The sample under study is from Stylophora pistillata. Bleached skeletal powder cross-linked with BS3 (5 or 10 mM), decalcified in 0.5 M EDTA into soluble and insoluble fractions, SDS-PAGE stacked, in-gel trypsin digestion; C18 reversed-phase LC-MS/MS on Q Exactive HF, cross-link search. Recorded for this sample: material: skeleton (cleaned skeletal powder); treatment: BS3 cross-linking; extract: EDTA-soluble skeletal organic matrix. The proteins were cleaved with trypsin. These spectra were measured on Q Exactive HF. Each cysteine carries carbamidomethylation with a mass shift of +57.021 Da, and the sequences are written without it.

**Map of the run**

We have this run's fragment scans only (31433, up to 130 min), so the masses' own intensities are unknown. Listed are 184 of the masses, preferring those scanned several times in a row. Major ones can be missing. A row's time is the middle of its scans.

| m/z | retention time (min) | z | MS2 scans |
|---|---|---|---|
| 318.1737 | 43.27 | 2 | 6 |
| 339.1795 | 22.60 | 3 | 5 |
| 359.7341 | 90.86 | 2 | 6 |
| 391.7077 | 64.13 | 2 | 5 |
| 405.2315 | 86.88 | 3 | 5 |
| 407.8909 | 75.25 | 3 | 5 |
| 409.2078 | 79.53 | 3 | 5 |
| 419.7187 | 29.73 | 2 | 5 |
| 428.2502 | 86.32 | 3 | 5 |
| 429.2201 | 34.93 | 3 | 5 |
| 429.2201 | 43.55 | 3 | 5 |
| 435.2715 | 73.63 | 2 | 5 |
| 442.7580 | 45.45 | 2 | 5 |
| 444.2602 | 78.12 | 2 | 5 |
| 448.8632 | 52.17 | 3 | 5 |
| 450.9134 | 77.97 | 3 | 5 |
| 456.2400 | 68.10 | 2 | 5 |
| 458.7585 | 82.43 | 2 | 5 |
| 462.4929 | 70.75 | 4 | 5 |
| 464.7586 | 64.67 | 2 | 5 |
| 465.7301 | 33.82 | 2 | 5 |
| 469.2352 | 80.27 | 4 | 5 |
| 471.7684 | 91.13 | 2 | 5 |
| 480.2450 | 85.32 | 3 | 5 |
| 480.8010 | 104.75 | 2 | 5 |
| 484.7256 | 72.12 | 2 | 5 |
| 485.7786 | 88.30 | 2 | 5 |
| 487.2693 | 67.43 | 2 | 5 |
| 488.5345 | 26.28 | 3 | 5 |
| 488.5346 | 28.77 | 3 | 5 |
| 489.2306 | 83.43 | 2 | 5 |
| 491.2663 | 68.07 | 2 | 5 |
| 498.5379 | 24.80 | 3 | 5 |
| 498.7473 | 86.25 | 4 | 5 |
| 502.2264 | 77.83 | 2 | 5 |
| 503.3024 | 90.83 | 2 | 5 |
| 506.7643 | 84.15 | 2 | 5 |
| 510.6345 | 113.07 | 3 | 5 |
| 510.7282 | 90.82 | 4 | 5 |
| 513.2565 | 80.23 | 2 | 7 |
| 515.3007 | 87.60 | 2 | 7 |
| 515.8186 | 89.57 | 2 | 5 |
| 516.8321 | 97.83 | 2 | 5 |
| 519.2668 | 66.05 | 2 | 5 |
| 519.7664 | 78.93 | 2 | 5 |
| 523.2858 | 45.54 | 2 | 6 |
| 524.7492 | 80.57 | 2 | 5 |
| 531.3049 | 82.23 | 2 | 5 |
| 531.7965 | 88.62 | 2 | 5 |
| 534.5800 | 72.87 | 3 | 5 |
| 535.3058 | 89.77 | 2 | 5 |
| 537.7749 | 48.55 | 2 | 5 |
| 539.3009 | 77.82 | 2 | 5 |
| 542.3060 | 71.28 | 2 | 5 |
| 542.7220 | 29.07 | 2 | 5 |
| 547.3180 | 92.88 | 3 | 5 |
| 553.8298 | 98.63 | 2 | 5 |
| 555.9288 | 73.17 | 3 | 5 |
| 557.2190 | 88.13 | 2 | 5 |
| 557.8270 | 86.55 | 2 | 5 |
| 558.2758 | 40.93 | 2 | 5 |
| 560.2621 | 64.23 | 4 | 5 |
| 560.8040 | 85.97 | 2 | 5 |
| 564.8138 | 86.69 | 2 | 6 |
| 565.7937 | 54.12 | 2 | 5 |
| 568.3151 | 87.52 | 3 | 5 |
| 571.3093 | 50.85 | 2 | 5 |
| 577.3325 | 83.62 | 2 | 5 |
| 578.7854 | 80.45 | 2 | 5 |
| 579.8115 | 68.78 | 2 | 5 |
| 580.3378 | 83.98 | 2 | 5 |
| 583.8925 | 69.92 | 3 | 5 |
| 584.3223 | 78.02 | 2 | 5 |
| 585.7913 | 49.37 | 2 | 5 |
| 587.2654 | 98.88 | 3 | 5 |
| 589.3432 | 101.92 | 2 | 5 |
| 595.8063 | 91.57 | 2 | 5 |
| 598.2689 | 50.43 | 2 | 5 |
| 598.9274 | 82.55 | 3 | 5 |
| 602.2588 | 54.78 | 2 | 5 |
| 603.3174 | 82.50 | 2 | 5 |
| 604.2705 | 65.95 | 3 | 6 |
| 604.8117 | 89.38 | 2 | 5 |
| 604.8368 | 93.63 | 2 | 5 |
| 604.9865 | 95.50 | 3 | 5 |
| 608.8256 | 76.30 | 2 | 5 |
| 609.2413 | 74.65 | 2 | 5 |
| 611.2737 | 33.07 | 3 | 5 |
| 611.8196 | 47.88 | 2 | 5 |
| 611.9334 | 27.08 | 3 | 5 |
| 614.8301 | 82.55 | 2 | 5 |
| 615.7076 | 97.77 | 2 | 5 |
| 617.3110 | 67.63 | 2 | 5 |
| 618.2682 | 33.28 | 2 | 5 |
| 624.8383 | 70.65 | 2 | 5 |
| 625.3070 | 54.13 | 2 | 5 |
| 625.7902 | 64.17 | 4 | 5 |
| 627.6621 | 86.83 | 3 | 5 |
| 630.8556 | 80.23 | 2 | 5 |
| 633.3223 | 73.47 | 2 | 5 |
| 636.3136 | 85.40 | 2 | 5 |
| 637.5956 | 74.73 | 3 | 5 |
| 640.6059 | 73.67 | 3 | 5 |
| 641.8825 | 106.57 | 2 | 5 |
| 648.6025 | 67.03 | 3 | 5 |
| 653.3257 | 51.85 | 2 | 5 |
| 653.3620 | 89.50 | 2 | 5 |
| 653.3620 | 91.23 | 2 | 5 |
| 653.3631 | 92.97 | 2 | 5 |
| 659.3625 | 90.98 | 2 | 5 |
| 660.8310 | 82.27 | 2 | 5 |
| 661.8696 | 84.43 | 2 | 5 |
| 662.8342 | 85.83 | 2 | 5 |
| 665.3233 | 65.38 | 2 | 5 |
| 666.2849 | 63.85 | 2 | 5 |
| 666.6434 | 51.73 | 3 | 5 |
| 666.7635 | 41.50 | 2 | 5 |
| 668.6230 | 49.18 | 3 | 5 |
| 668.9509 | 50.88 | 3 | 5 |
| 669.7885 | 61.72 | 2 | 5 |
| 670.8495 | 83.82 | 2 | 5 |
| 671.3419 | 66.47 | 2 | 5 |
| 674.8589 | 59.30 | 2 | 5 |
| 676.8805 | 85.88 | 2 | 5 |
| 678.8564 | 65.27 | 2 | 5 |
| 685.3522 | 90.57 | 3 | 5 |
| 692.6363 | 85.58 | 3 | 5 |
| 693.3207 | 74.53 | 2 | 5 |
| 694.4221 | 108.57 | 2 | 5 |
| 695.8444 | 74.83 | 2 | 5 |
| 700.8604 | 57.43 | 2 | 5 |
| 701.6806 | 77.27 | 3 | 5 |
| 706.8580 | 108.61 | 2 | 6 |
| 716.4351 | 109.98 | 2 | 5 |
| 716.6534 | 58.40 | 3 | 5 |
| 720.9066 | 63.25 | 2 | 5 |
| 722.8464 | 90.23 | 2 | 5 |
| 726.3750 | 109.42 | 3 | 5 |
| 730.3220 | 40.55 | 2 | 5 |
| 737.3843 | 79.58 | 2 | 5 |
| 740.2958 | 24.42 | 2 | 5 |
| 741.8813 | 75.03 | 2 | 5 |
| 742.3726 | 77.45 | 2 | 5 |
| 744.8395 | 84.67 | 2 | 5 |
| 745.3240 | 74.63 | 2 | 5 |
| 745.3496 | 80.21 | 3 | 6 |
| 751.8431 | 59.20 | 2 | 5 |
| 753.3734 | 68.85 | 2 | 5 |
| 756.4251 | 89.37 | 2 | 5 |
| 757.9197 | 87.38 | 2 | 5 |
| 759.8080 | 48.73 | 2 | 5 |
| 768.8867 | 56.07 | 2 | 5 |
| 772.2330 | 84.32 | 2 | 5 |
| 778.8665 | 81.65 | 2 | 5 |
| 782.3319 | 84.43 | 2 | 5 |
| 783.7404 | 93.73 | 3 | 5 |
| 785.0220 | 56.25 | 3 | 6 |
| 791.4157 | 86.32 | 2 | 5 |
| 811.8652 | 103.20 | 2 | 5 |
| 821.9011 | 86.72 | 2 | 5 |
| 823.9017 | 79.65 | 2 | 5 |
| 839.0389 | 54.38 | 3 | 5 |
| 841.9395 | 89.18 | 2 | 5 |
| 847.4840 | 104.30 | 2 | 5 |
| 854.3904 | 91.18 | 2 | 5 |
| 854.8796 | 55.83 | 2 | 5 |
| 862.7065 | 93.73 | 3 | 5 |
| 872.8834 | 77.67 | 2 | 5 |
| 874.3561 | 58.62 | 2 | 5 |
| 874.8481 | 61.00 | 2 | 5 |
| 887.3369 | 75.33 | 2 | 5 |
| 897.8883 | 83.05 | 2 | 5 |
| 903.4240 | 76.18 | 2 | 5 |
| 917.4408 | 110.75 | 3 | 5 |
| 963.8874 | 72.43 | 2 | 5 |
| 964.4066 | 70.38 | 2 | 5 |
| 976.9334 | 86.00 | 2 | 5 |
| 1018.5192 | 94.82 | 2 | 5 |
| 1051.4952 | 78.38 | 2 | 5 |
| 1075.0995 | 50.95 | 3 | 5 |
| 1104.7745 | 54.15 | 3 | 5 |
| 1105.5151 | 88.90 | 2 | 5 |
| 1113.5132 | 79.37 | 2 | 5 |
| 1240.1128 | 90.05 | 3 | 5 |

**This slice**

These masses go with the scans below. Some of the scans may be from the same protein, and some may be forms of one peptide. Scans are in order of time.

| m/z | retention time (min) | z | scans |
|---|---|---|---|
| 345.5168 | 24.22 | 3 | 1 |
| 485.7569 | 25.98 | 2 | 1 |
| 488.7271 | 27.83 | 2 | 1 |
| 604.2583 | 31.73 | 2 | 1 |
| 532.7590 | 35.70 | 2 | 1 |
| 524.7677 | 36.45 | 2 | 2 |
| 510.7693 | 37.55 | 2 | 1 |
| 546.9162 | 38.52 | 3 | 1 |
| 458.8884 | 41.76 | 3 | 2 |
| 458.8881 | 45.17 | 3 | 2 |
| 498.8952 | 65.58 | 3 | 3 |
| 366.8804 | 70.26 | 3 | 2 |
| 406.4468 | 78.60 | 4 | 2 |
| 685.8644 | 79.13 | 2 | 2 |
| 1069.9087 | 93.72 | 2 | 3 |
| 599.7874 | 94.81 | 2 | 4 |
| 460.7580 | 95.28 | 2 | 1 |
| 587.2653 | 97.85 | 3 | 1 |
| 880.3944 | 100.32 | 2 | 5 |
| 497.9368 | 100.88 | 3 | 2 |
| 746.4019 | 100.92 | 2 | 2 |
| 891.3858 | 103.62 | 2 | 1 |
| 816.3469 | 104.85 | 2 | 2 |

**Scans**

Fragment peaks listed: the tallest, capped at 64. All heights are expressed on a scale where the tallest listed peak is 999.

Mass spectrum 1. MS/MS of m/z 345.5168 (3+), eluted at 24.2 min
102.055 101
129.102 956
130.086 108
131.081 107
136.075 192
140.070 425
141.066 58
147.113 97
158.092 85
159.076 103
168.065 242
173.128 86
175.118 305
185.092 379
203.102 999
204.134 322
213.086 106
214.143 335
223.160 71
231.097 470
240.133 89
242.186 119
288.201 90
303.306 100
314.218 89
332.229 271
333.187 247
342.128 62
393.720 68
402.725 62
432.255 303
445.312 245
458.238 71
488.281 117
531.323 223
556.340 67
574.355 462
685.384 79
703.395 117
Top hit: TETEELKGK
ID confidence: 99%
Also possible: none
Source protein: Tyrosine-protein phosphatase Lar (Lar, A0A2B4RDR8)
Fragment ions: 102.055 E immonium; 129.102 y1-H2O; 130.086 y1-NH3; 147.113 y1; 203.102 a2; 204.134 y2; 213.086 b2-H2O; 223.160 y4^2+; 231.097 b2; 242.186 int(LK); 314.218 y3-H2O; 332.229 y3; 393.720 y7-H2O^2+; 402.725 y7^2+; 445.312 y4; 458.238 y8-H2O^2+; 556.340 y5-H2O; 574.355 y5; 685.384 y6-H2O; 703.395 y6

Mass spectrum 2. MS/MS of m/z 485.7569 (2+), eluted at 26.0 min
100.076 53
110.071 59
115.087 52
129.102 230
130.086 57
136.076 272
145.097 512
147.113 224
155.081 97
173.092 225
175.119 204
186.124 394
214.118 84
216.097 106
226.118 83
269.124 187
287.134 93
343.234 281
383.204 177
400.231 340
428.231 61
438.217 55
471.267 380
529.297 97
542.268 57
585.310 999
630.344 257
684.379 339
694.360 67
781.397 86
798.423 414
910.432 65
Top hit: ATNVNAPQR
ID confidence: 99%
Also possible: none
Source protein: Protocadherin Fat 4 (Fat4, A0A2B4S1B7)
Fragment ions: 145.097 a2; 155.081 b2-H2O; 173.092 b2; 175.119 y1; 186.124 int(NV-CO); 214.118 int(NV); 216.097 int(TN); 226.118 int(PQ); 269.124 b3-H2O; 287.134 b3; 383.204 y3-NH3; 400.231 y3; 471.267 y4; 585.310 y5; 684.379 y6; 781.397 y7-NH3; 798.423 y7

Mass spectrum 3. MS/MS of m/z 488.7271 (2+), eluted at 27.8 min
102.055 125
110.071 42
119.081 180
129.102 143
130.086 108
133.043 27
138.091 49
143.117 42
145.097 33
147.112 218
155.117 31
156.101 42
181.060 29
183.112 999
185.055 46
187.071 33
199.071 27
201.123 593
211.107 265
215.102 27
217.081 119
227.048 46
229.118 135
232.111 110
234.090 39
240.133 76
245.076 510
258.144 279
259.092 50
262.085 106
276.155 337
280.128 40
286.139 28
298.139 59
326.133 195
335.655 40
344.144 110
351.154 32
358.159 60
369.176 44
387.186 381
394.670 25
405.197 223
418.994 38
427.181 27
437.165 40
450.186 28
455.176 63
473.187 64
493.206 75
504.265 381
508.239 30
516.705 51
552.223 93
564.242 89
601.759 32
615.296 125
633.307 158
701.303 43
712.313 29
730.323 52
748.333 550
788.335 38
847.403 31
Top hit: EVDEVEEK
ID confidence: 99%
Also possible: none
Source protein: Uncharacterized protein (AWC38_SpisGene4534, A0A2B4SQ90)
Fragment ions: 102.055 a1; 129.102 y1-H2O; 130.086 y1-NH3; 147.112 y1; 201.123 a2; 211.107 b2-H2O; 215.102 int(VD); 217.081 int(DE-CO); 229.118 b2; 245.076 int(DE); 258.144 y2-H2O; 259.092 int(EE); 276.155 y2; 326.133 b3-H2O; 344.144 b3; 358.159 int(EVE); 387.186 y3-H2O; 405.197 y3; 455.176 b4-H2O; 473.187 b4; 504.265 y4; 615.296 y5-H2O; 633.307 y5; 701.303 b6; 730.323 y6-H2O; 748.333 y6; 847.403 y7

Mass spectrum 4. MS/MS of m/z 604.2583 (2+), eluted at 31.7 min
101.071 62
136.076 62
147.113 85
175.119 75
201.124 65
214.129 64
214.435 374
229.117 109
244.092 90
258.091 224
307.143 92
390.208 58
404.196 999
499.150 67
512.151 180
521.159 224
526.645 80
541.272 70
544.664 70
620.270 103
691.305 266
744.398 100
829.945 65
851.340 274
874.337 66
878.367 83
Top hit: LDQCATN(deam)PCK
ID confidence: 98%
Also possible: none
Source protein: Protocadherin Fat 4 (Fat4, A0A2B4S1B7)
Fragment ions: 101.071 Q immonium; 147.113 y1; 201.124 a2; 229.117 b2; 244.092 int(DQ); 258.091 int(PC); 307.143 y2; 404.196 y3; 620.270 y5; 691.305 y6; 851.340 y7

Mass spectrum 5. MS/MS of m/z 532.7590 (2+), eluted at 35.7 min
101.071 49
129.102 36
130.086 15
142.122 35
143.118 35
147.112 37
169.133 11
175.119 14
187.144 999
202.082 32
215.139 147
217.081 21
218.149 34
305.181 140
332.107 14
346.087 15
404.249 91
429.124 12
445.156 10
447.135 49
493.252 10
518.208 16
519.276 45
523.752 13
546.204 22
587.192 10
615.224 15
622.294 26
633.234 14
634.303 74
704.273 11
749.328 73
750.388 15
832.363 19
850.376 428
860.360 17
Top hit: TITDDDVSAK
ID confidence: 99%
Also possible: none
Source protein: Uncharacterized protein (AWC38_SpisGene4534, A0A2B4SQ90)
Fragment ions: 129.102 y1-H2O; 130.086 y1-NH3; 147.112 y1; 187.144 a2; 215.139 b2; 217.081 int(TD); 218.149 y2; 305.181 y3; 332.107 int(TDD); 346.087 int(DDD); 404.249 y4; 445.156 int(DDDV); 447.135 int(TDDD); 519.276 y5; 523.752 parent-H2O^2+; 634.303 y6; 749.328 y7; 832.363 y8-H2O; 850.376 y8

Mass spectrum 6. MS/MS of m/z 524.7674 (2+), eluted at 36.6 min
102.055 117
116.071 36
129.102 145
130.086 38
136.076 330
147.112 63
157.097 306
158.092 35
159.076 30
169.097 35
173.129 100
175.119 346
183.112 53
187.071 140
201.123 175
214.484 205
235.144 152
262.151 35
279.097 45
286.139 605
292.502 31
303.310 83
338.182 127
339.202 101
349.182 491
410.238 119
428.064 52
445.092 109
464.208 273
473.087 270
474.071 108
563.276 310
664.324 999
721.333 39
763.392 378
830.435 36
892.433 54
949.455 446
Top hit: VGEVTVDSSR
ID confidence: 99%
Also possible: none
Source protein: Protocadherin Fat 4 (Fat4, A0A2B4S1B7)
Fragment ions: 102.055 E immonium; 129.102 a2; 157.097 b2; 158.092 y1-NH3; 159.076 int(GE-CO); 173.129 int(VT-CO); 175.119 y1; 183.112 int(VT-H2O); 187.071 int(GE); 201.123 int(VT); 262.151 y2; 286.139 b3; 349.182 y3; 464.208 y4; 563.276 y5; 664.324 y6; 763.392 y7; 892.433 y8; 949.455 y9

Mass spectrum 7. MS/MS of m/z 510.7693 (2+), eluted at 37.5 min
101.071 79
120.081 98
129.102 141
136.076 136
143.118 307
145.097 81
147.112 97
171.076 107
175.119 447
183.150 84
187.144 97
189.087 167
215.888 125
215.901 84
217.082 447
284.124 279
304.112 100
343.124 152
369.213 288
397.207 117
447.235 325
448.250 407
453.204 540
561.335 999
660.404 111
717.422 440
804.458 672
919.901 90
Top hit: no peptide assigned

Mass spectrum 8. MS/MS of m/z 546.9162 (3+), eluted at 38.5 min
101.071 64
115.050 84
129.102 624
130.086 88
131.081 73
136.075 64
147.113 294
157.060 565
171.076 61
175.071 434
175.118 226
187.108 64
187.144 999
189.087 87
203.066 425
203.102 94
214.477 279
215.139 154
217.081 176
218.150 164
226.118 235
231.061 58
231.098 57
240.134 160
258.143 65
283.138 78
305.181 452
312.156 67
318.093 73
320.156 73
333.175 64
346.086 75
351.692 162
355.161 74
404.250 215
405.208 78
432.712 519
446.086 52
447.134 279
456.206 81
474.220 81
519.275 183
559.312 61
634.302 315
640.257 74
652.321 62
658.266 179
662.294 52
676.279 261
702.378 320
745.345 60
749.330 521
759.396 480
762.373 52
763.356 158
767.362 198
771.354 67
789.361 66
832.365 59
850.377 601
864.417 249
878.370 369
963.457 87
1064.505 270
Relative to scan 5, this peptide measures about 574.22 Da heavier. The peaks in common include scan 5's y1, y2, y3, y4, y5, y6, y7 and y8. Moved by the same mass: scan 5's b2 to 789.361 (b7 here).
Top hit: SDDEKTITDDDVSAK
ID confidence: 99%
Also possible: none
Source protein: Uncharacterized protein (AWC38_SpisGene4534, A0A2B4SQ90)
Fragment ions: 129.102 y1-H2O; 130.086 y1-NH3; 147.113 y1; 175.071 a2; 187.108 int(VS); 187.144 int(TI-CO); 189.087 int(TD-CO); 203.066 b2; 215.139 int(TI); 217.081 int(TD); 218.150 y2; 231.061 int(DD); 240.134 int(EK-H2O); 258.143 int(EK); 305.181 y3; 318.093 b3; 346.086 int(DDD); 404.250 y4; 447.134 b4; 474.220 int(DEKT); 519.275 y5; 634.302 y6; 652.321 y12-H2O^2+; 658.266 b6-H2O; 676.279 b6; 749.330 y7; 771.354 b7-H2O; 789.361 b7; 832.365 y8-H2O; 850.377 y8; 963.457 y9; 1064.505 y10

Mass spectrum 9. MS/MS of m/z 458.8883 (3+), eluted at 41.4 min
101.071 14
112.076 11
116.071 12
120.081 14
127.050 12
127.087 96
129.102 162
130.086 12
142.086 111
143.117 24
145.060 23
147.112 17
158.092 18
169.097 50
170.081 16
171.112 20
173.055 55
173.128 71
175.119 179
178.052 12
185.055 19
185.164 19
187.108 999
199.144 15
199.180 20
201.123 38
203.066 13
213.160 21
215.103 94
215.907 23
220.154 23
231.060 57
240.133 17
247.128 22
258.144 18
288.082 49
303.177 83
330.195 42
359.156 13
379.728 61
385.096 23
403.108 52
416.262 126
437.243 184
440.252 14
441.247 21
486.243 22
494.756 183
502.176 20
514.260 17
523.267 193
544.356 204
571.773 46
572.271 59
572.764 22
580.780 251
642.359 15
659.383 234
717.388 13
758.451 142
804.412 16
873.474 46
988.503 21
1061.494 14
Top hit: DVN(deam)GN(deam)DVDKLQR
ID confidence: 99%
Also possible: none
Source protein: Uncharacterized protein (AWC38_SpisGene4534, A0A2B4SQ90)
Fragment ions: 101.071 Q immonium; 145.060 int(N(deam)G-CO); 158.092 y1-NH3; 173.055 int(N(deam)G); 175.119 y1; 187.108 a2; 203.066 int(N(deam)D-CO); 215.103 b2; 231.060 int(N(deam)D); 288.082 int(N(deam)GN(deam)); 303.177 y2; 330.195 y5^2+; 379.728 y6^2+; 403.108 int(N(deam)GN(deam)D); 416.262 y3; 437.243 y7^2+; 486.243 y8-NH3^2+; 494.756 y8^2+; 502.176 b5; 514.260 y9-H2O^2+; 523.267 y9^2+; 544.356 y4; 571.773 y10-H2O^2+; 572.271 y10-NH3^2+; 580.780 y10^2+; 642.359 y5-NH3; 659.383 y5; 758.451 y6; 873.474 y7; 988.503 y8

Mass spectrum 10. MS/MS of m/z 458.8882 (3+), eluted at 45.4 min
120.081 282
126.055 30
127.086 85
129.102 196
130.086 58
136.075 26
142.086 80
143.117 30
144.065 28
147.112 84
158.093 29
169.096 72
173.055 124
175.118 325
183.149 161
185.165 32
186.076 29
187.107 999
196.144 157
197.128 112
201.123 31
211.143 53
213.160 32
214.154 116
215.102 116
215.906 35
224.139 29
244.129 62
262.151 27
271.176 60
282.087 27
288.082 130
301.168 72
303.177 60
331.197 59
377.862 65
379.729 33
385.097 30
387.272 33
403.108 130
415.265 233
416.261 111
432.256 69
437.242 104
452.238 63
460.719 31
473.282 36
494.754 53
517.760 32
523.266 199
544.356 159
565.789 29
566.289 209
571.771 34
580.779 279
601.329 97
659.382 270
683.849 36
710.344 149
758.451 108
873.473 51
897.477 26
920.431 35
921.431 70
The same precursor as scan 9, but 4 min later. The peaks in common include scan 9's y5, y6, y6^2+, y7, y7^2+, y8^2+, y9^2+ and y10^2+.
Top hit: DVN(deam)GN(deam)DVDKLQR
ID confidence: 99%
Also possible: none
Source protein: Uncharacterized protein (AWC38_SpisGene4534, A0A2B4SQ90)
Fragment ions: 158.093 y1-NH3; 173.055 int(N(deam)G); 175.118 y1; 187.107 a2; 215.102 b2; 244.129 int(DK); 288.082 int(N(deam)GN(deam)); 303.177 y2; 379.729 y6^2+; 403.108 int(N(deam)GN(deam)D); 416.261 y3; 437.242 y7^2+; 494.754 y8^2+; 523.266 y9^2+; 544.356 y4; 571.771 y10-H2O^2+; 580.779 y10^2+; 659.382 y5; 758.451 y6; 873.473 y7

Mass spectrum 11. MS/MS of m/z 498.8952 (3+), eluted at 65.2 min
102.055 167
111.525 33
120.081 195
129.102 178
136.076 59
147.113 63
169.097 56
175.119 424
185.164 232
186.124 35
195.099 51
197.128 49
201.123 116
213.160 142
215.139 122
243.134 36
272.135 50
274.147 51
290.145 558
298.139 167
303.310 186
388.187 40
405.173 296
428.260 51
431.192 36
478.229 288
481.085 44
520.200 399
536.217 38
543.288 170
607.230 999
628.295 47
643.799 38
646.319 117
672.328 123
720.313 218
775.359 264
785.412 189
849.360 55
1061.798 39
Top hit: SKDFPAEISDDDR
ID confidence: 98%
Also possible: none
Source protein: Uncharacterized protein (AWC38_SpisGene4534, A0A2B4SQ90)
Fragment ions: 102.055 E immonium; 120.081 F immonium; 169.097 int(PA); 175.119 y1; 201.123 int(IS); 215.139 int(EI-CO); 243.134 int(EI); 272.135 y2-H2O; 290.145 y2; 298.139 int(PAE); 388.187 b7^2+; 405.173 y3; 431.192 int(DFPA); 478.229 b4; 520.200 y4; 607.230 y5; 646.319 b6; 720.313 y6; 775.359 b7; 849.360 y7

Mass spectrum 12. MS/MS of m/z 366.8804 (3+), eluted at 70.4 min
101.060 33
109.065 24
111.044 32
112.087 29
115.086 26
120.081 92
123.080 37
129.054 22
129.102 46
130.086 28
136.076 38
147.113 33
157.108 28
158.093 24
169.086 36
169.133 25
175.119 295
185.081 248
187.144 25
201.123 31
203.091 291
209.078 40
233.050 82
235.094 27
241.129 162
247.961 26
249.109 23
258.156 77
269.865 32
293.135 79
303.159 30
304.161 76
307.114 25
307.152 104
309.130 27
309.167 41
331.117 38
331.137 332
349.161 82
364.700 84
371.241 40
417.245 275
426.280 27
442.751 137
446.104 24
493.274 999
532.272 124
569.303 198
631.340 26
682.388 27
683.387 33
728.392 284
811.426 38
Top hit: LTRPVDLER
ID confidence: 99%
Also possible: none
Source protein: Uncharacterized protein (AWC38_SpisGene18493, A0A2B4RHV6)
Fragment ions: 112.087 R-NH3 immonium; 157.108 y1-H2O; 158.093 y1-NH3; 175.119 y1; 187.144 a2; 258.156 int(TR); 304.161 y2; 364.700 y6^2+; 371.241 b3; 417.245 y3; 442.751 y7^2+; 493.274 y8^2+; 532.272 y4; 631.340 y5; 682.388 b6; 728.392 y6

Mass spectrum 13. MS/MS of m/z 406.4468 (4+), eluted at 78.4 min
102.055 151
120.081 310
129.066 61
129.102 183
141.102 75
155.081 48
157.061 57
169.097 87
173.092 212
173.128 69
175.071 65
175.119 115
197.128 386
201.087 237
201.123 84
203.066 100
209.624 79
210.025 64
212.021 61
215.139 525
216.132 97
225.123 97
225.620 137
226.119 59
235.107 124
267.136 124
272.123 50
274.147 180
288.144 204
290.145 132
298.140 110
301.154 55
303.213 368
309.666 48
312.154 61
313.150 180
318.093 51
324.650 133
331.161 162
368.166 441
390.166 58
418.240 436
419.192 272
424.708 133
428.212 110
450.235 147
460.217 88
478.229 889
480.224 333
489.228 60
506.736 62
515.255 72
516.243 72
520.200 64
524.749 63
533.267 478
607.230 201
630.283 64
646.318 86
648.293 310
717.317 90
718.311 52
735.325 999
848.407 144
Relative to scan 11, this peptide measures about 128.09 Da heavier. Shared peaks include that scan's b4 and b6. Moved by the same mass: that scan's y1 to 303.213 (y2 here), y2 to 418.240 (y3 here), y3 to 533.267 (y4 here), y4 to 648.293 (y5 here), y5 to 735.325 (y6 here).
Top hit: SKDFPAEISDDDRK
ID confidence: 99%
Also possible: none
Source protein: Uncharacterized protein (AWC38_SpisGene4534, A0A2B4SQ90)
Fragment ions: 102.055 E immonium; 120.081 F immonium; 129.102 y1-H2O; 141.102 int(PA-CO); 169.097 int(PA); 173.092 int(AE-CO); 173.128 int(IS-CO); 175.071 int(SD-CO); 201.087 int(AE); 201.123 int(IS); 203.066 int(SD); 209.624 y3^2+; 216.132 b2; 267.136 y4^2+; 288.144 b5^2+; 298.140 int(PAE); 303.213 y2; 313.150 b3-H2O; 318.093 int(SDD); 324.650 y5^2+; 331.161 b3; 368.166 y6^2+; 418.240 y3; 424.708 y7^2+; 450.235 a4; 460.217 b4-H2O; 478.229 b4; 480.224 y8-H2O^2+; 489.228 y8^2+; 515.255 y4-H2O; 516.243 y4-NH3; 524.749 y9^2+; 533.267 y4; 630.283 y5-H2O; 646.318 b6; 648.293 y5; 717.317 y6-H2O; 735.325 y6; 848.407 y7

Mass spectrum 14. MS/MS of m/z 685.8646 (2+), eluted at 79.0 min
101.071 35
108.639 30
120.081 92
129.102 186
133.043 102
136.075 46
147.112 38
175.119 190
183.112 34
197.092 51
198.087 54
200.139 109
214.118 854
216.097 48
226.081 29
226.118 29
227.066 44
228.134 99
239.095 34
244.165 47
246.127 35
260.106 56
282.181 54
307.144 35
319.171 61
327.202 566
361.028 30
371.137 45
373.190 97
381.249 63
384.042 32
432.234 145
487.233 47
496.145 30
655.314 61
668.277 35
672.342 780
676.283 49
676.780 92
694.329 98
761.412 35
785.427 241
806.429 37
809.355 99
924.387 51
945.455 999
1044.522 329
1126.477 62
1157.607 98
Top hit: VNLVCLPQQGSR
ID confidence: 99%
Also possible: none
Source protein: Transmembrane protease serine 9 (TMPRSS9, A0A2B4SA38)
Fragment ions: 101.071 Q immonium; 133.043 C(cam) immonium; 175.119 y1; 197.092 b2-NH3; 200.139 int(NL-CO); 214.118 b2; 226.118 int(PQ); 228.134 int(NL); 260.106 int(VC); 319.171 y3; 327.202 b3; 373.190 int(LVC); 487.233 int(NLVC); 655.314 y6-NH3; 672.342 y6; 785.427 y7; 945.455 y8; 1044.522 y9; 1157.607 y10

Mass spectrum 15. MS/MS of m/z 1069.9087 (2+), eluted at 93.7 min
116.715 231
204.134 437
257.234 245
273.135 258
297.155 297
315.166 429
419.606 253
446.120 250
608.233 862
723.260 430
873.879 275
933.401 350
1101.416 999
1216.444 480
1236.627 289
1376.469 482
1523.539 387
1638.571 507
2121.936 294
Top hit: ISNWDFCDGSSFDCDEGK
ID confidence: 99%
Also possible: none
Source protein: Uncharacterized protein (AWC38_SpisGene4534, A0A2B4SQ90)
Fragment ions: 204.134 y2; 297.155 b3-H2O; 315.166 b3; 608.233 y5; 723.260 y6; 1101.416 y10; 1216.444 y11; 1376.469 y12; 1523.539 y13; 1638.571 y14

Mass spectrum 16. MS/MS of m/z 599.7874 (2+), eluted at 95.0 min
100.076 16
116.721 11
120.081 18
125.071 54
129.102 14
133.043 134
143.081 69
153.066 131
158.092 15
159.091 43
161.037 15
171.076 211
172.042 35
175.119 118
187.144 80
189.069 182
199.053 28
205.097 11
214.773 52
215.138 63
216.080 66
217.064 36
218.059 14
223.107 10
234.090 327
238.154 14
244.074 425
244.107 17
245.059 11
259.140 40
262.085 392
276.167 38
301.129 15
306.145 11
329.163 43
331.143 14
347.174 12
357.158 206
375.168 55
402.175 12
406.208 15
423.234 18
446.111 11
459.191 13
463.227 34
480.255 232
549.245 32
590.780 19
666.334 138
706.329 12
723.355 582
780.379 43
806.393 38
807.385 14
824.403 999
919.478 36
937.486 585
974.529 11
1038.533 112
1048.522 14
Top hit: CTITGWGFTR
ID confidence: 99%
Also possible: none
Source protein: Transmembrane protease serine 9 (TMPRSS9, A0A2B4SA38)
Fragment ions: 120.081 F immonium; 133.043 a1; 158.092 y1-NH3; 159.091 W immonium; 175.119 y1; 187.144 int(TI-CO); 205.097 int(GF); 215.138 int(TI); 234.090 a2; 244.074 b2-H2O; 244.107 int(GW); 259.140 y2-NH3; 262.085 b2; 276.167 y2; 301.129 int(GWG); 306.145 int(GFT); 347.174 a3; 357.158 b3-H2O; 375.168 b3; 402.175 int(TGWG); 406.208 y3-NH3; 423.234 y3; 463.227 y4-NH3; 480.255 y4; 590.780 parent-H2O^2+; 666.334 y5; 706.329 y6-NH3; 723.355 y6; 806.393 y7-H2O; 824.403 y7; 919.478 y8-H2O; 937.486 y8; 1038.533 y9

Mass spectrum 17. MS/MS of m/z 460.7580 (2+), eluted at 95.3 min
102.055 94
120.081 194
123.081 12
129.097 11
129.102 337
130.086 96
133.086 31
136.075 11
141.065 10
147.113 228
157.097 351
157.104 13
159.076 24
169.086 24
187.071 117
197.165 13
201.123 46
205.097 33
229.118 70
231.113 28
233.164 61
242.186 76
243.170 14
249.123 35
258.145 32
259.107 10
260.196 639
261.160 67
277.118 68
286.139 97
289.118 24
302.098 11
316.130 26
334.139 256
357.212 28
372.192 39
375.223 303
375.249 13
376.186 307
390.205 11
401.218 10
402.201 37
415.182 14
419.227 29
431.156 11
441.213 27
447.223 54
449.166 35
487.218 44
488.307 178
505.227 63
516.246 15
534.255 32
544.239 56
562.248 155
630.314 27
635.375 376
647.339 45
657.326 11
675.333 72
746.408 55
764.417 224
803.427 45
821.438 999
Top hit: VGEFLDLK
ID confidence: 99%
Also possible: none
Source protein: Uncharacterized protein (AWC38_SpisGene4534, A0A2B4SQ90)
Fragment ions: 102.055 E immonium; 120.081 F immonium; 129.102 a2; 130.086 y1-NH3; 147.113 y1; 157.097 b2; 159.076 int(GE-CO); 187.071 int(GE); 201.123 int(LD-CO); 229.118 int(LD); 233.164 int(FL-CO); 242.186 y2-H2O; 243.170 y2-NH3; 249.123 int(EF-CO); 258.145 a3; 259.107 int(EF-H2O); 260.196 y2; 261.160 int(FL); 277.118 int(EF); 286.139 b3; 316.130 int(GEF-H2O); 334.139 int(GEF); 357.212 y3-H2O; 372.192 int(EFL-H2O); 375.223 y3; 376.186 int(FLD); 390.205 int(EFL); 447.223 int(GEFL); 488.307 y4; 505.227 int(EFLD); 635.375 y5; 746.408 y6-H2O; 764.417 y6; 803.427 y7-H2O; 821.438 y7

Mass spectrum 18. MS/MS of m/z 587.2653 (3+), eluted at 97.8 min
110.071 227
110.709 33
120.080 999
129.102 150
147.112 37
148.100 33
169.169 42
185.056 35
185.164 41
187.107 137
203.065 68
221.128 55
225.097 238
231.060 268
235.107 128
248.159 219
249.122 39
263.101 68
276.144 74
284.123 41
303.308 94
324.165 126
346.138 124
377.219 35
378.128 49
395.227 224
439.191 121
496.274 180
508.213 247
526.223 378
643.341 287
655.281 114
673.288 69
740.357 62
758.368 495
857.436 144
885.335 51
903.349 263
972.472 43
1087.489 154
Top hit: HSVDSFDDVDFTFTK
ID confidence: 99%
Also possible: none
Source protein: Uncharacterized protein (AWC38_SpisGene4534, A0A2B4SQ90)
Fragment ions: 110.071 H immonium; 120.080 F immonium; 129.102 y1-H2O; 147.112 y1; 185.056 int(DS-H2O); 187.107 int(SV); 203.065 int(DS); 221.128 int(FT-CO); 225.097 b2; 231.060 int(DD); 235.107 int(SF); 248.159 y2; 249.122 int(FT); 263.101 int(FD); 324.165 b3; 377.219 y3-H2O; 378.128 int(FDD); 395.227 y3; 439.191 b4; 496.274 y4; 508.213 b5-H2O; 526.223 b5; 643.341 y5; 655.281 b6-H2O; 673.288 b6; 740.357 y6-H2O; 758.368 y6; 857.436 y7; 885.335 b8-H2O; 903.349 b8; 1087.489 y9

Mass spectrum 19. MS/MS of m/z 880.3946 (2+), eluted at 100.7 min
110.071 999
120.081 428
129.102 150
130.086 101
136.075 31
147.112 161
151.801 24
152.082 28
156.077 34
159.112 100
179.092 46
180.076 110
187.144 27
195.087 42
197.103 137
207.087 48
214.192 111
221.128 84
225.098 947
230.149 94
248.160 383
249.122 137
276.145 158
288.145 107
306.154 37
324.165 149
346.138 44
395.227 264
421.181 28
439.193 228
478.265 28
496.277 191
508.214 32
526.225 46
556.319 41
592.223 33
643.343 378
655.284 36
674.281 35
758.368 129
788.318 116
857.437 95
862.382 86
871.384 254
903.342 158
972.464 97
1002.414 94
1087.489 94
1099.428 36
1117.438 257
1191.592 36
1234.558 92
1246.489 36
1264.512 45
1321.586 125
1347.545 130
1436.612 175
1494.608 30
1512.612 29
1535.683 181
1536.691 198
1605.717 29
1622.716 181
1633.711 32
The same neutral mass as scan 18, in a different charge state, but 3 min later. Recurring here: scan 18's y1, y2, y3, y4, y5, y6, y7 and y9.
Top hit: HSVDSFDDVDFTFTK
ID confidence: 99%
Also possible: none
Source protein: Uncharacterized protein (AWC38_SpisGene4534, A0A2B4SQ90)
Fragment ions: 110.071 H immonium; 120.081 F immonium; 129.102 y1-H2O; 130.086 y1-NH3; 147.112 y1; 197.103 a2; 207.087 b2-H2O; 221.128 int(FT-CO); 225.098 b2; 230.149 y2-H2O; 248.160 y2; 249.122 int(FT); 306.154 b3-H2O; 324.165 b3; 395.227 y3; 421.181 b4-H2O; 439.193 b4; 478.265 y4-H2O; 496.277 y4; 508.214 b5-H2O; 526.225 b5; 643.343 y5; 655.284 b6-H2O; 674.281 b12-H2O^2+; 758.368 y6; 788.318 b7; 857.437 y7; 871.384 parent-H2O^2+; 903.342 b8; 972.464 y8; 1002.414 b9; 1087.489 y9; 1099.428 b10-H2O; 1117.438 b10; 1234.558 y10; 1246.489 b11-H2O; 1264.512 b11; 1321.586 y11; 1347.545 b12-H2O; 1436.612 y12; 1494.608 b13-H2O; 1512.612 b13; 1535.683 y13; 1536.691 y13 M+1; 1622.716 y14

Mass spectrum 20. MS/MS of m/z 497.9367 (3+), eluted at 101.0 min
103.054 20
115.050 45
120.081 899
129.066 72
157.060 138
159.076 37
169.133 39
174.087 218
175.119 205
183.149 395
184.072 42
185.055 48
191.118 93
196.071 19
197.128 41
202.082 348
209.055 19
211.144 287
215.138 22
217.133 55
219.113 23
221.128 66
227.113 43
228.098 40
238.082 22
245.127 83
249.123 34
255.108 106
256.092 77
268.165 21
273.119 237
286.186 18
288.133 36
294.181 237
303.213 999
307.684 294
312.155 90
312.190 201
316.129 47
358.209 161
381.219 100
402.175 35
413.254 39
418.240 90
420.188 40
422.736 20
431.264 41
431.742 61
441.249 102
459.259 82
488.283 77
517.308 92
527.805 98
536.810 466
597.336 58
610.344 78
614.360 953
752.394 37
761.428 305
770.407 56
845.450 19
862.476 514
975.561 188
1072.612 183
Top hit: NSAFPLTFPVDKR
ID confidence: 99%
Also possible: none
Source protein: Transmembrane protease serine 9 (TMPRSS9, A0A2B4SA38)
Fragment ions: 120.081 F immonium; 159.076 int(SA); 169.133 int(PV-CO); 174.087 a2; 175.119 y1; 183.149 int(PL-CO); 184.072 b2-H2O; 185.055 b2-NH3; 191.118 int(AF-CO); 197.128 int(PV); 202.082 b2; 211.144 int(PL); 215.138 int(LT); 219.113 int(AF); 221.128 int(TF-CO); 245.127 a3; 249.123 int(TF); 255.108 b3-H2O; 256.092 b3-NH3; 273.119 b3; 286.186 y2-NH3; 294.181 int(PLT-H2O); 303.213 y2; 307.684 y5^2+; 312.155 int(PVD); 312.190 int(PLT); 358.209 int(FPL); 381.219 y6^2+; 402.175 b4-H2O; 418.240 y3; 420.188 b4; 422.736 y7-H2O^2+; 431.742 y7^2+; 459.259 int(FPLT); 488.283 y8^2+; 517.308 y4; 527.805 y9-H2O^2+; 536.810 y9^2+; 597.336 y5-NH3; 610.344 y10^2+; 614.360 y5; 761.428 y6; 845.450 y7-NH3; 862.476 y7; 975.561 y8; 1072.612 y9

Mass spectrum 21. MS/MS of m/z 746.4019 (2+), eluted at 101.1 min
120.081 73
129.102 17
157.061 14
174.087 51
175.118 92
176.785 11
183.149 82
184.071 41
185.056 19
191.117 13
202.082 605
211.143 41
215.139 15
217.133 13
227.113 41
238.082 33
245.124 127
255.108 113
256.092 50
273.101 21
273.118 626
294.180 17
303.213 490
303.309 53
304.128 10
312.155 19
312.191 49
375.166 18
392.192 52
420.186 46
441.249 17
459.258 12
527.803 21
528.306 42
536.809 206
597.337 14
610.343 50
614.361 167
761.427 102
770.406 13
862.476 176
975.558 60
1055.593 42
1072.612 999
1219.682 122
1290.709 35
Same neutral mass as scan 20, in a different charge state and at about the same time. The peaks in common include that scan's y2, y5, y6, y7, y8, y9, y9^2+ and y10^2+.
Top hit: NSAFPLTFPVDKR
ID confidence: 99%
Also possible: none
Source protein: Transmembrane protease serine 9 (TMPRSS9, A0A2B4SA38)
Fragment ions: 120.081 F immonium; 174.087 a2; 175.118 y1; 183.149 int(PL-CO); 184.071 b2-H2O; 185.056 b2-NH3; 202.082 b2; 211.143 int(PL); 215.139 int(LT); 245.124 a3; 255.108 b3-H2O; 256.092 b3-NH3; 273.118 b3; 294.180 int(PLT-H2O); 303.213 y2; 312.155 int(PVD); 312.191 int(PLT); 392.192 a4; 420.186 b4; 459.258 int(FPLT); 527.803 y9-H2O^2+; 536.809 y9^2+; 597.337 y5-NH3; 610.343 y10^2+; 614.361 y5; 761.427 y6; 862.476 y7; 975.558 y8; 1055.593 y9-NH3; 1072.612 y9; 1219.682 y10; 1290.709 y11

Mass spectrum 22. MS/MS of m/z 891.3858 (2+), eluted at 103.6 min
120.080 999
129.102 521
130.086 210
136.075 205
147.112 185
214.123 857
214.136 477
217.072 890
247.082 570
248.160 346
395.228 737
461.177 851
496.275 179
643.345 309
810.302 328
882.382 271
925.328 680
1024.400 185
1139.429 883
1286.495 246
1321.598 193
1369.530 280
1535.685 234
Top hit: unidentified

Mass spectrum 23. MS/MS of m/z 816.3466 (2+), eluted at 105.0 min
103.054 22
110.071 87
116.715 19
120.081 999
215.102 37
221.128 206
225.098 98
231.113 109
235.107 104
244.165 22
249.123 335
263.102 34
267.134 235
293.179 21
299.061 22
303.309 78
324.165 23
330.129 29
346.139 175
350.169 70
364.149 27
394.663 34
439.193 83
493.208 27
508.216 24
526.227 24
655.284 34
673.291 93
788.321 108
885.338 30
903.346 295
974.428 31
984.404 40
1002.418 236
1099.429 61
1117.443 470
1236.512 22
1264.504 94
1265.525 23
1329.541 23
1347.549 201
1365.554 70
Against scan 18, the neutral mass is about 128.10 Da lighter. The peaks in common include that scan's b2, b3, b4, b5, b6 and b8. Shifted by that mass: scan 18's y3 to 267.134 (y2 here).
Top hit: HSVDSFDDVDFTFT
ID confidence: 99%
Also possible: none
Source protein: Uncharacterized protein (AWC38_SpisGene4534, A0A2B4SQ90)
Fragment ions: 110.071 H immonium; 120.081 F immonium; 215.102 int(VD); 225.098 b2; 235.107 int(SF); 249.123 y2-H2O; 263.102 int(FD); 267.134 y2; 324.165 b3; 330.129 int(DDV); 346.139 int(DFT-H2O); 350.169 y3-H2O; 364.149 int(DFT); 394.663 b7^2+; 439.193 b4; 508.216 b5-H2O; 526.227 b5; 655.284 b6-H2O; 673.291 b6; 788.321 b7; 885.338 b8-H2O; 903.346 b8; 984.404 b9-H2O; 1002.418 b9; 1099.429 b10-H2O; 1117.443 b10; 1236.512 a11; 1264.504 b11; 1347.549 b12-H2O; 1365.554 b12

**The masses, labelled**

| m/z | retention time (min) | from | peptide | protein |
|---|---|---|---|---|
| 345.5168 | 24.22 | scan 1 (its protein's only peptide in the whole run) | TETEELKGK | Lar (rests on one peptide) |
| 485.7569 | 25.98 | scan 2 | ATNVNAPQR | Fat4 |
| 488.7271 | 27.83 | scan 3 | EVDEVEEK | Uncharacterized protein (A0A2B4SQ90) |
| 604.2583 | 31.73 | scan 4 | LDQCATN(deam)PCK | Fat4 |
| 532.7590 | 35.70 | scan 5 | TITDDDVSAK | Uncharacterized protein (A0A2B4SQ90) |
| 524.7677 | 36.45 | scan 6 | VGEVTVDSSR | Fat4 |
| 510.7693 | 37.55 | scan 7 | not assigned | - |
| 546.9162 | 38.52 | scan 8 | SDDEKTITDDDVSAK | Uncharacterized protein (A0A2B4SQ90) |
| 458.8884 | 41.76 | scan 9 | DVN(deam)GN(deam)DVDKLQR | Uncharacterized protein (A0A2B4SQ90) |
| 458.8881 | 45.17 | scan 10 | DVN(deam)GN(deam)DVDKLQR | Uncharacterized protein (A0A2B4SQ90) |
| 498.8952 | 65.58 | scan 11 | SKDFPAEISDDDR | Uncharacterized protein (A0A2B4SQ90) |
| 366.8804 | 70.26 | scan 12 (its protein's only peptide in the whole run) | LTRPVDLER | Uncharacterized protein (A0A2B4RHV6) (rests on one peptide) |
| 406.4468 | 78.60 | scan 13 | SKDFPAEISDDDRK | Uncharacterized protein (A0A2B4SQ90) |
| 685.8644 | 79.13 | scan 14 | VNLVCLPQQGSR | TMPRSS9 |
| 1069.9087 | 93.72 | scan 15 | ISNWDFCDGSSFDCDEGK | Uncharacterized protein (A0A2B4SQ90) |
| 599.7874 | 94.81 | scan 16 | CTITGWGFTR | TMPRSS9 |
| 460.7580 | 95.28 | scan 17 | VGEFLDLK | Uncharacterized protein (A0A2B4SQ90) |
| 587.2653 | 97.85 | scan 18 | HSVDSFDDVDFTFTK | Uncharacterized protein (A0A2B4SQ90) |
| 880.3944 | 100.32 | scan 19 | HSVDSFDDVDFTFTK | Uncharacterized protein (A0A2B4SQ90) |
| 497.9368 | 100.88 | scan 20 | NSAFPLTFPVDKR | TMPRSS9 |
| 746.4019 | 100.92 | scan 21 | NSAFPLTFPVDKR | TMPRSS9 |
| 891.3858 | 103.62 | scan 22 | not assigned | - |
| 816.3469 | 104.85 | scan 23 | HSVDSFDDVDFTFT | Uncharacterized protein (A0A2B4SQ90) |

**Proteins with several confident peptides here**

- Scans 2, 4 and 6: 3 peptides of Protocadherin Fat 4 (Fat4, A0A2B4S1B7). These scans cover residues 2521-2529, 4019-4028 and 4104-4113 of its 4890 residues.
- Scans 3, 5, 8, 9, 10, 11, 13, 15, 17, 18, 19 and 23: 10 peptides of Uncharacterized protein (AWC38_SpisGene4534, A0A2B4SQ90). These scans cover residues 32-46, 102-136, 196-221 and 226-239 of its 363 residues.
- Scans 14, 16, 20 and 21: 3 peptides of Transmembrane protease serine 9 (TMPRSS9, A0A2B4SA38). These scans cover residues 464-475, 482-491 and 517-529 of its 789 residues.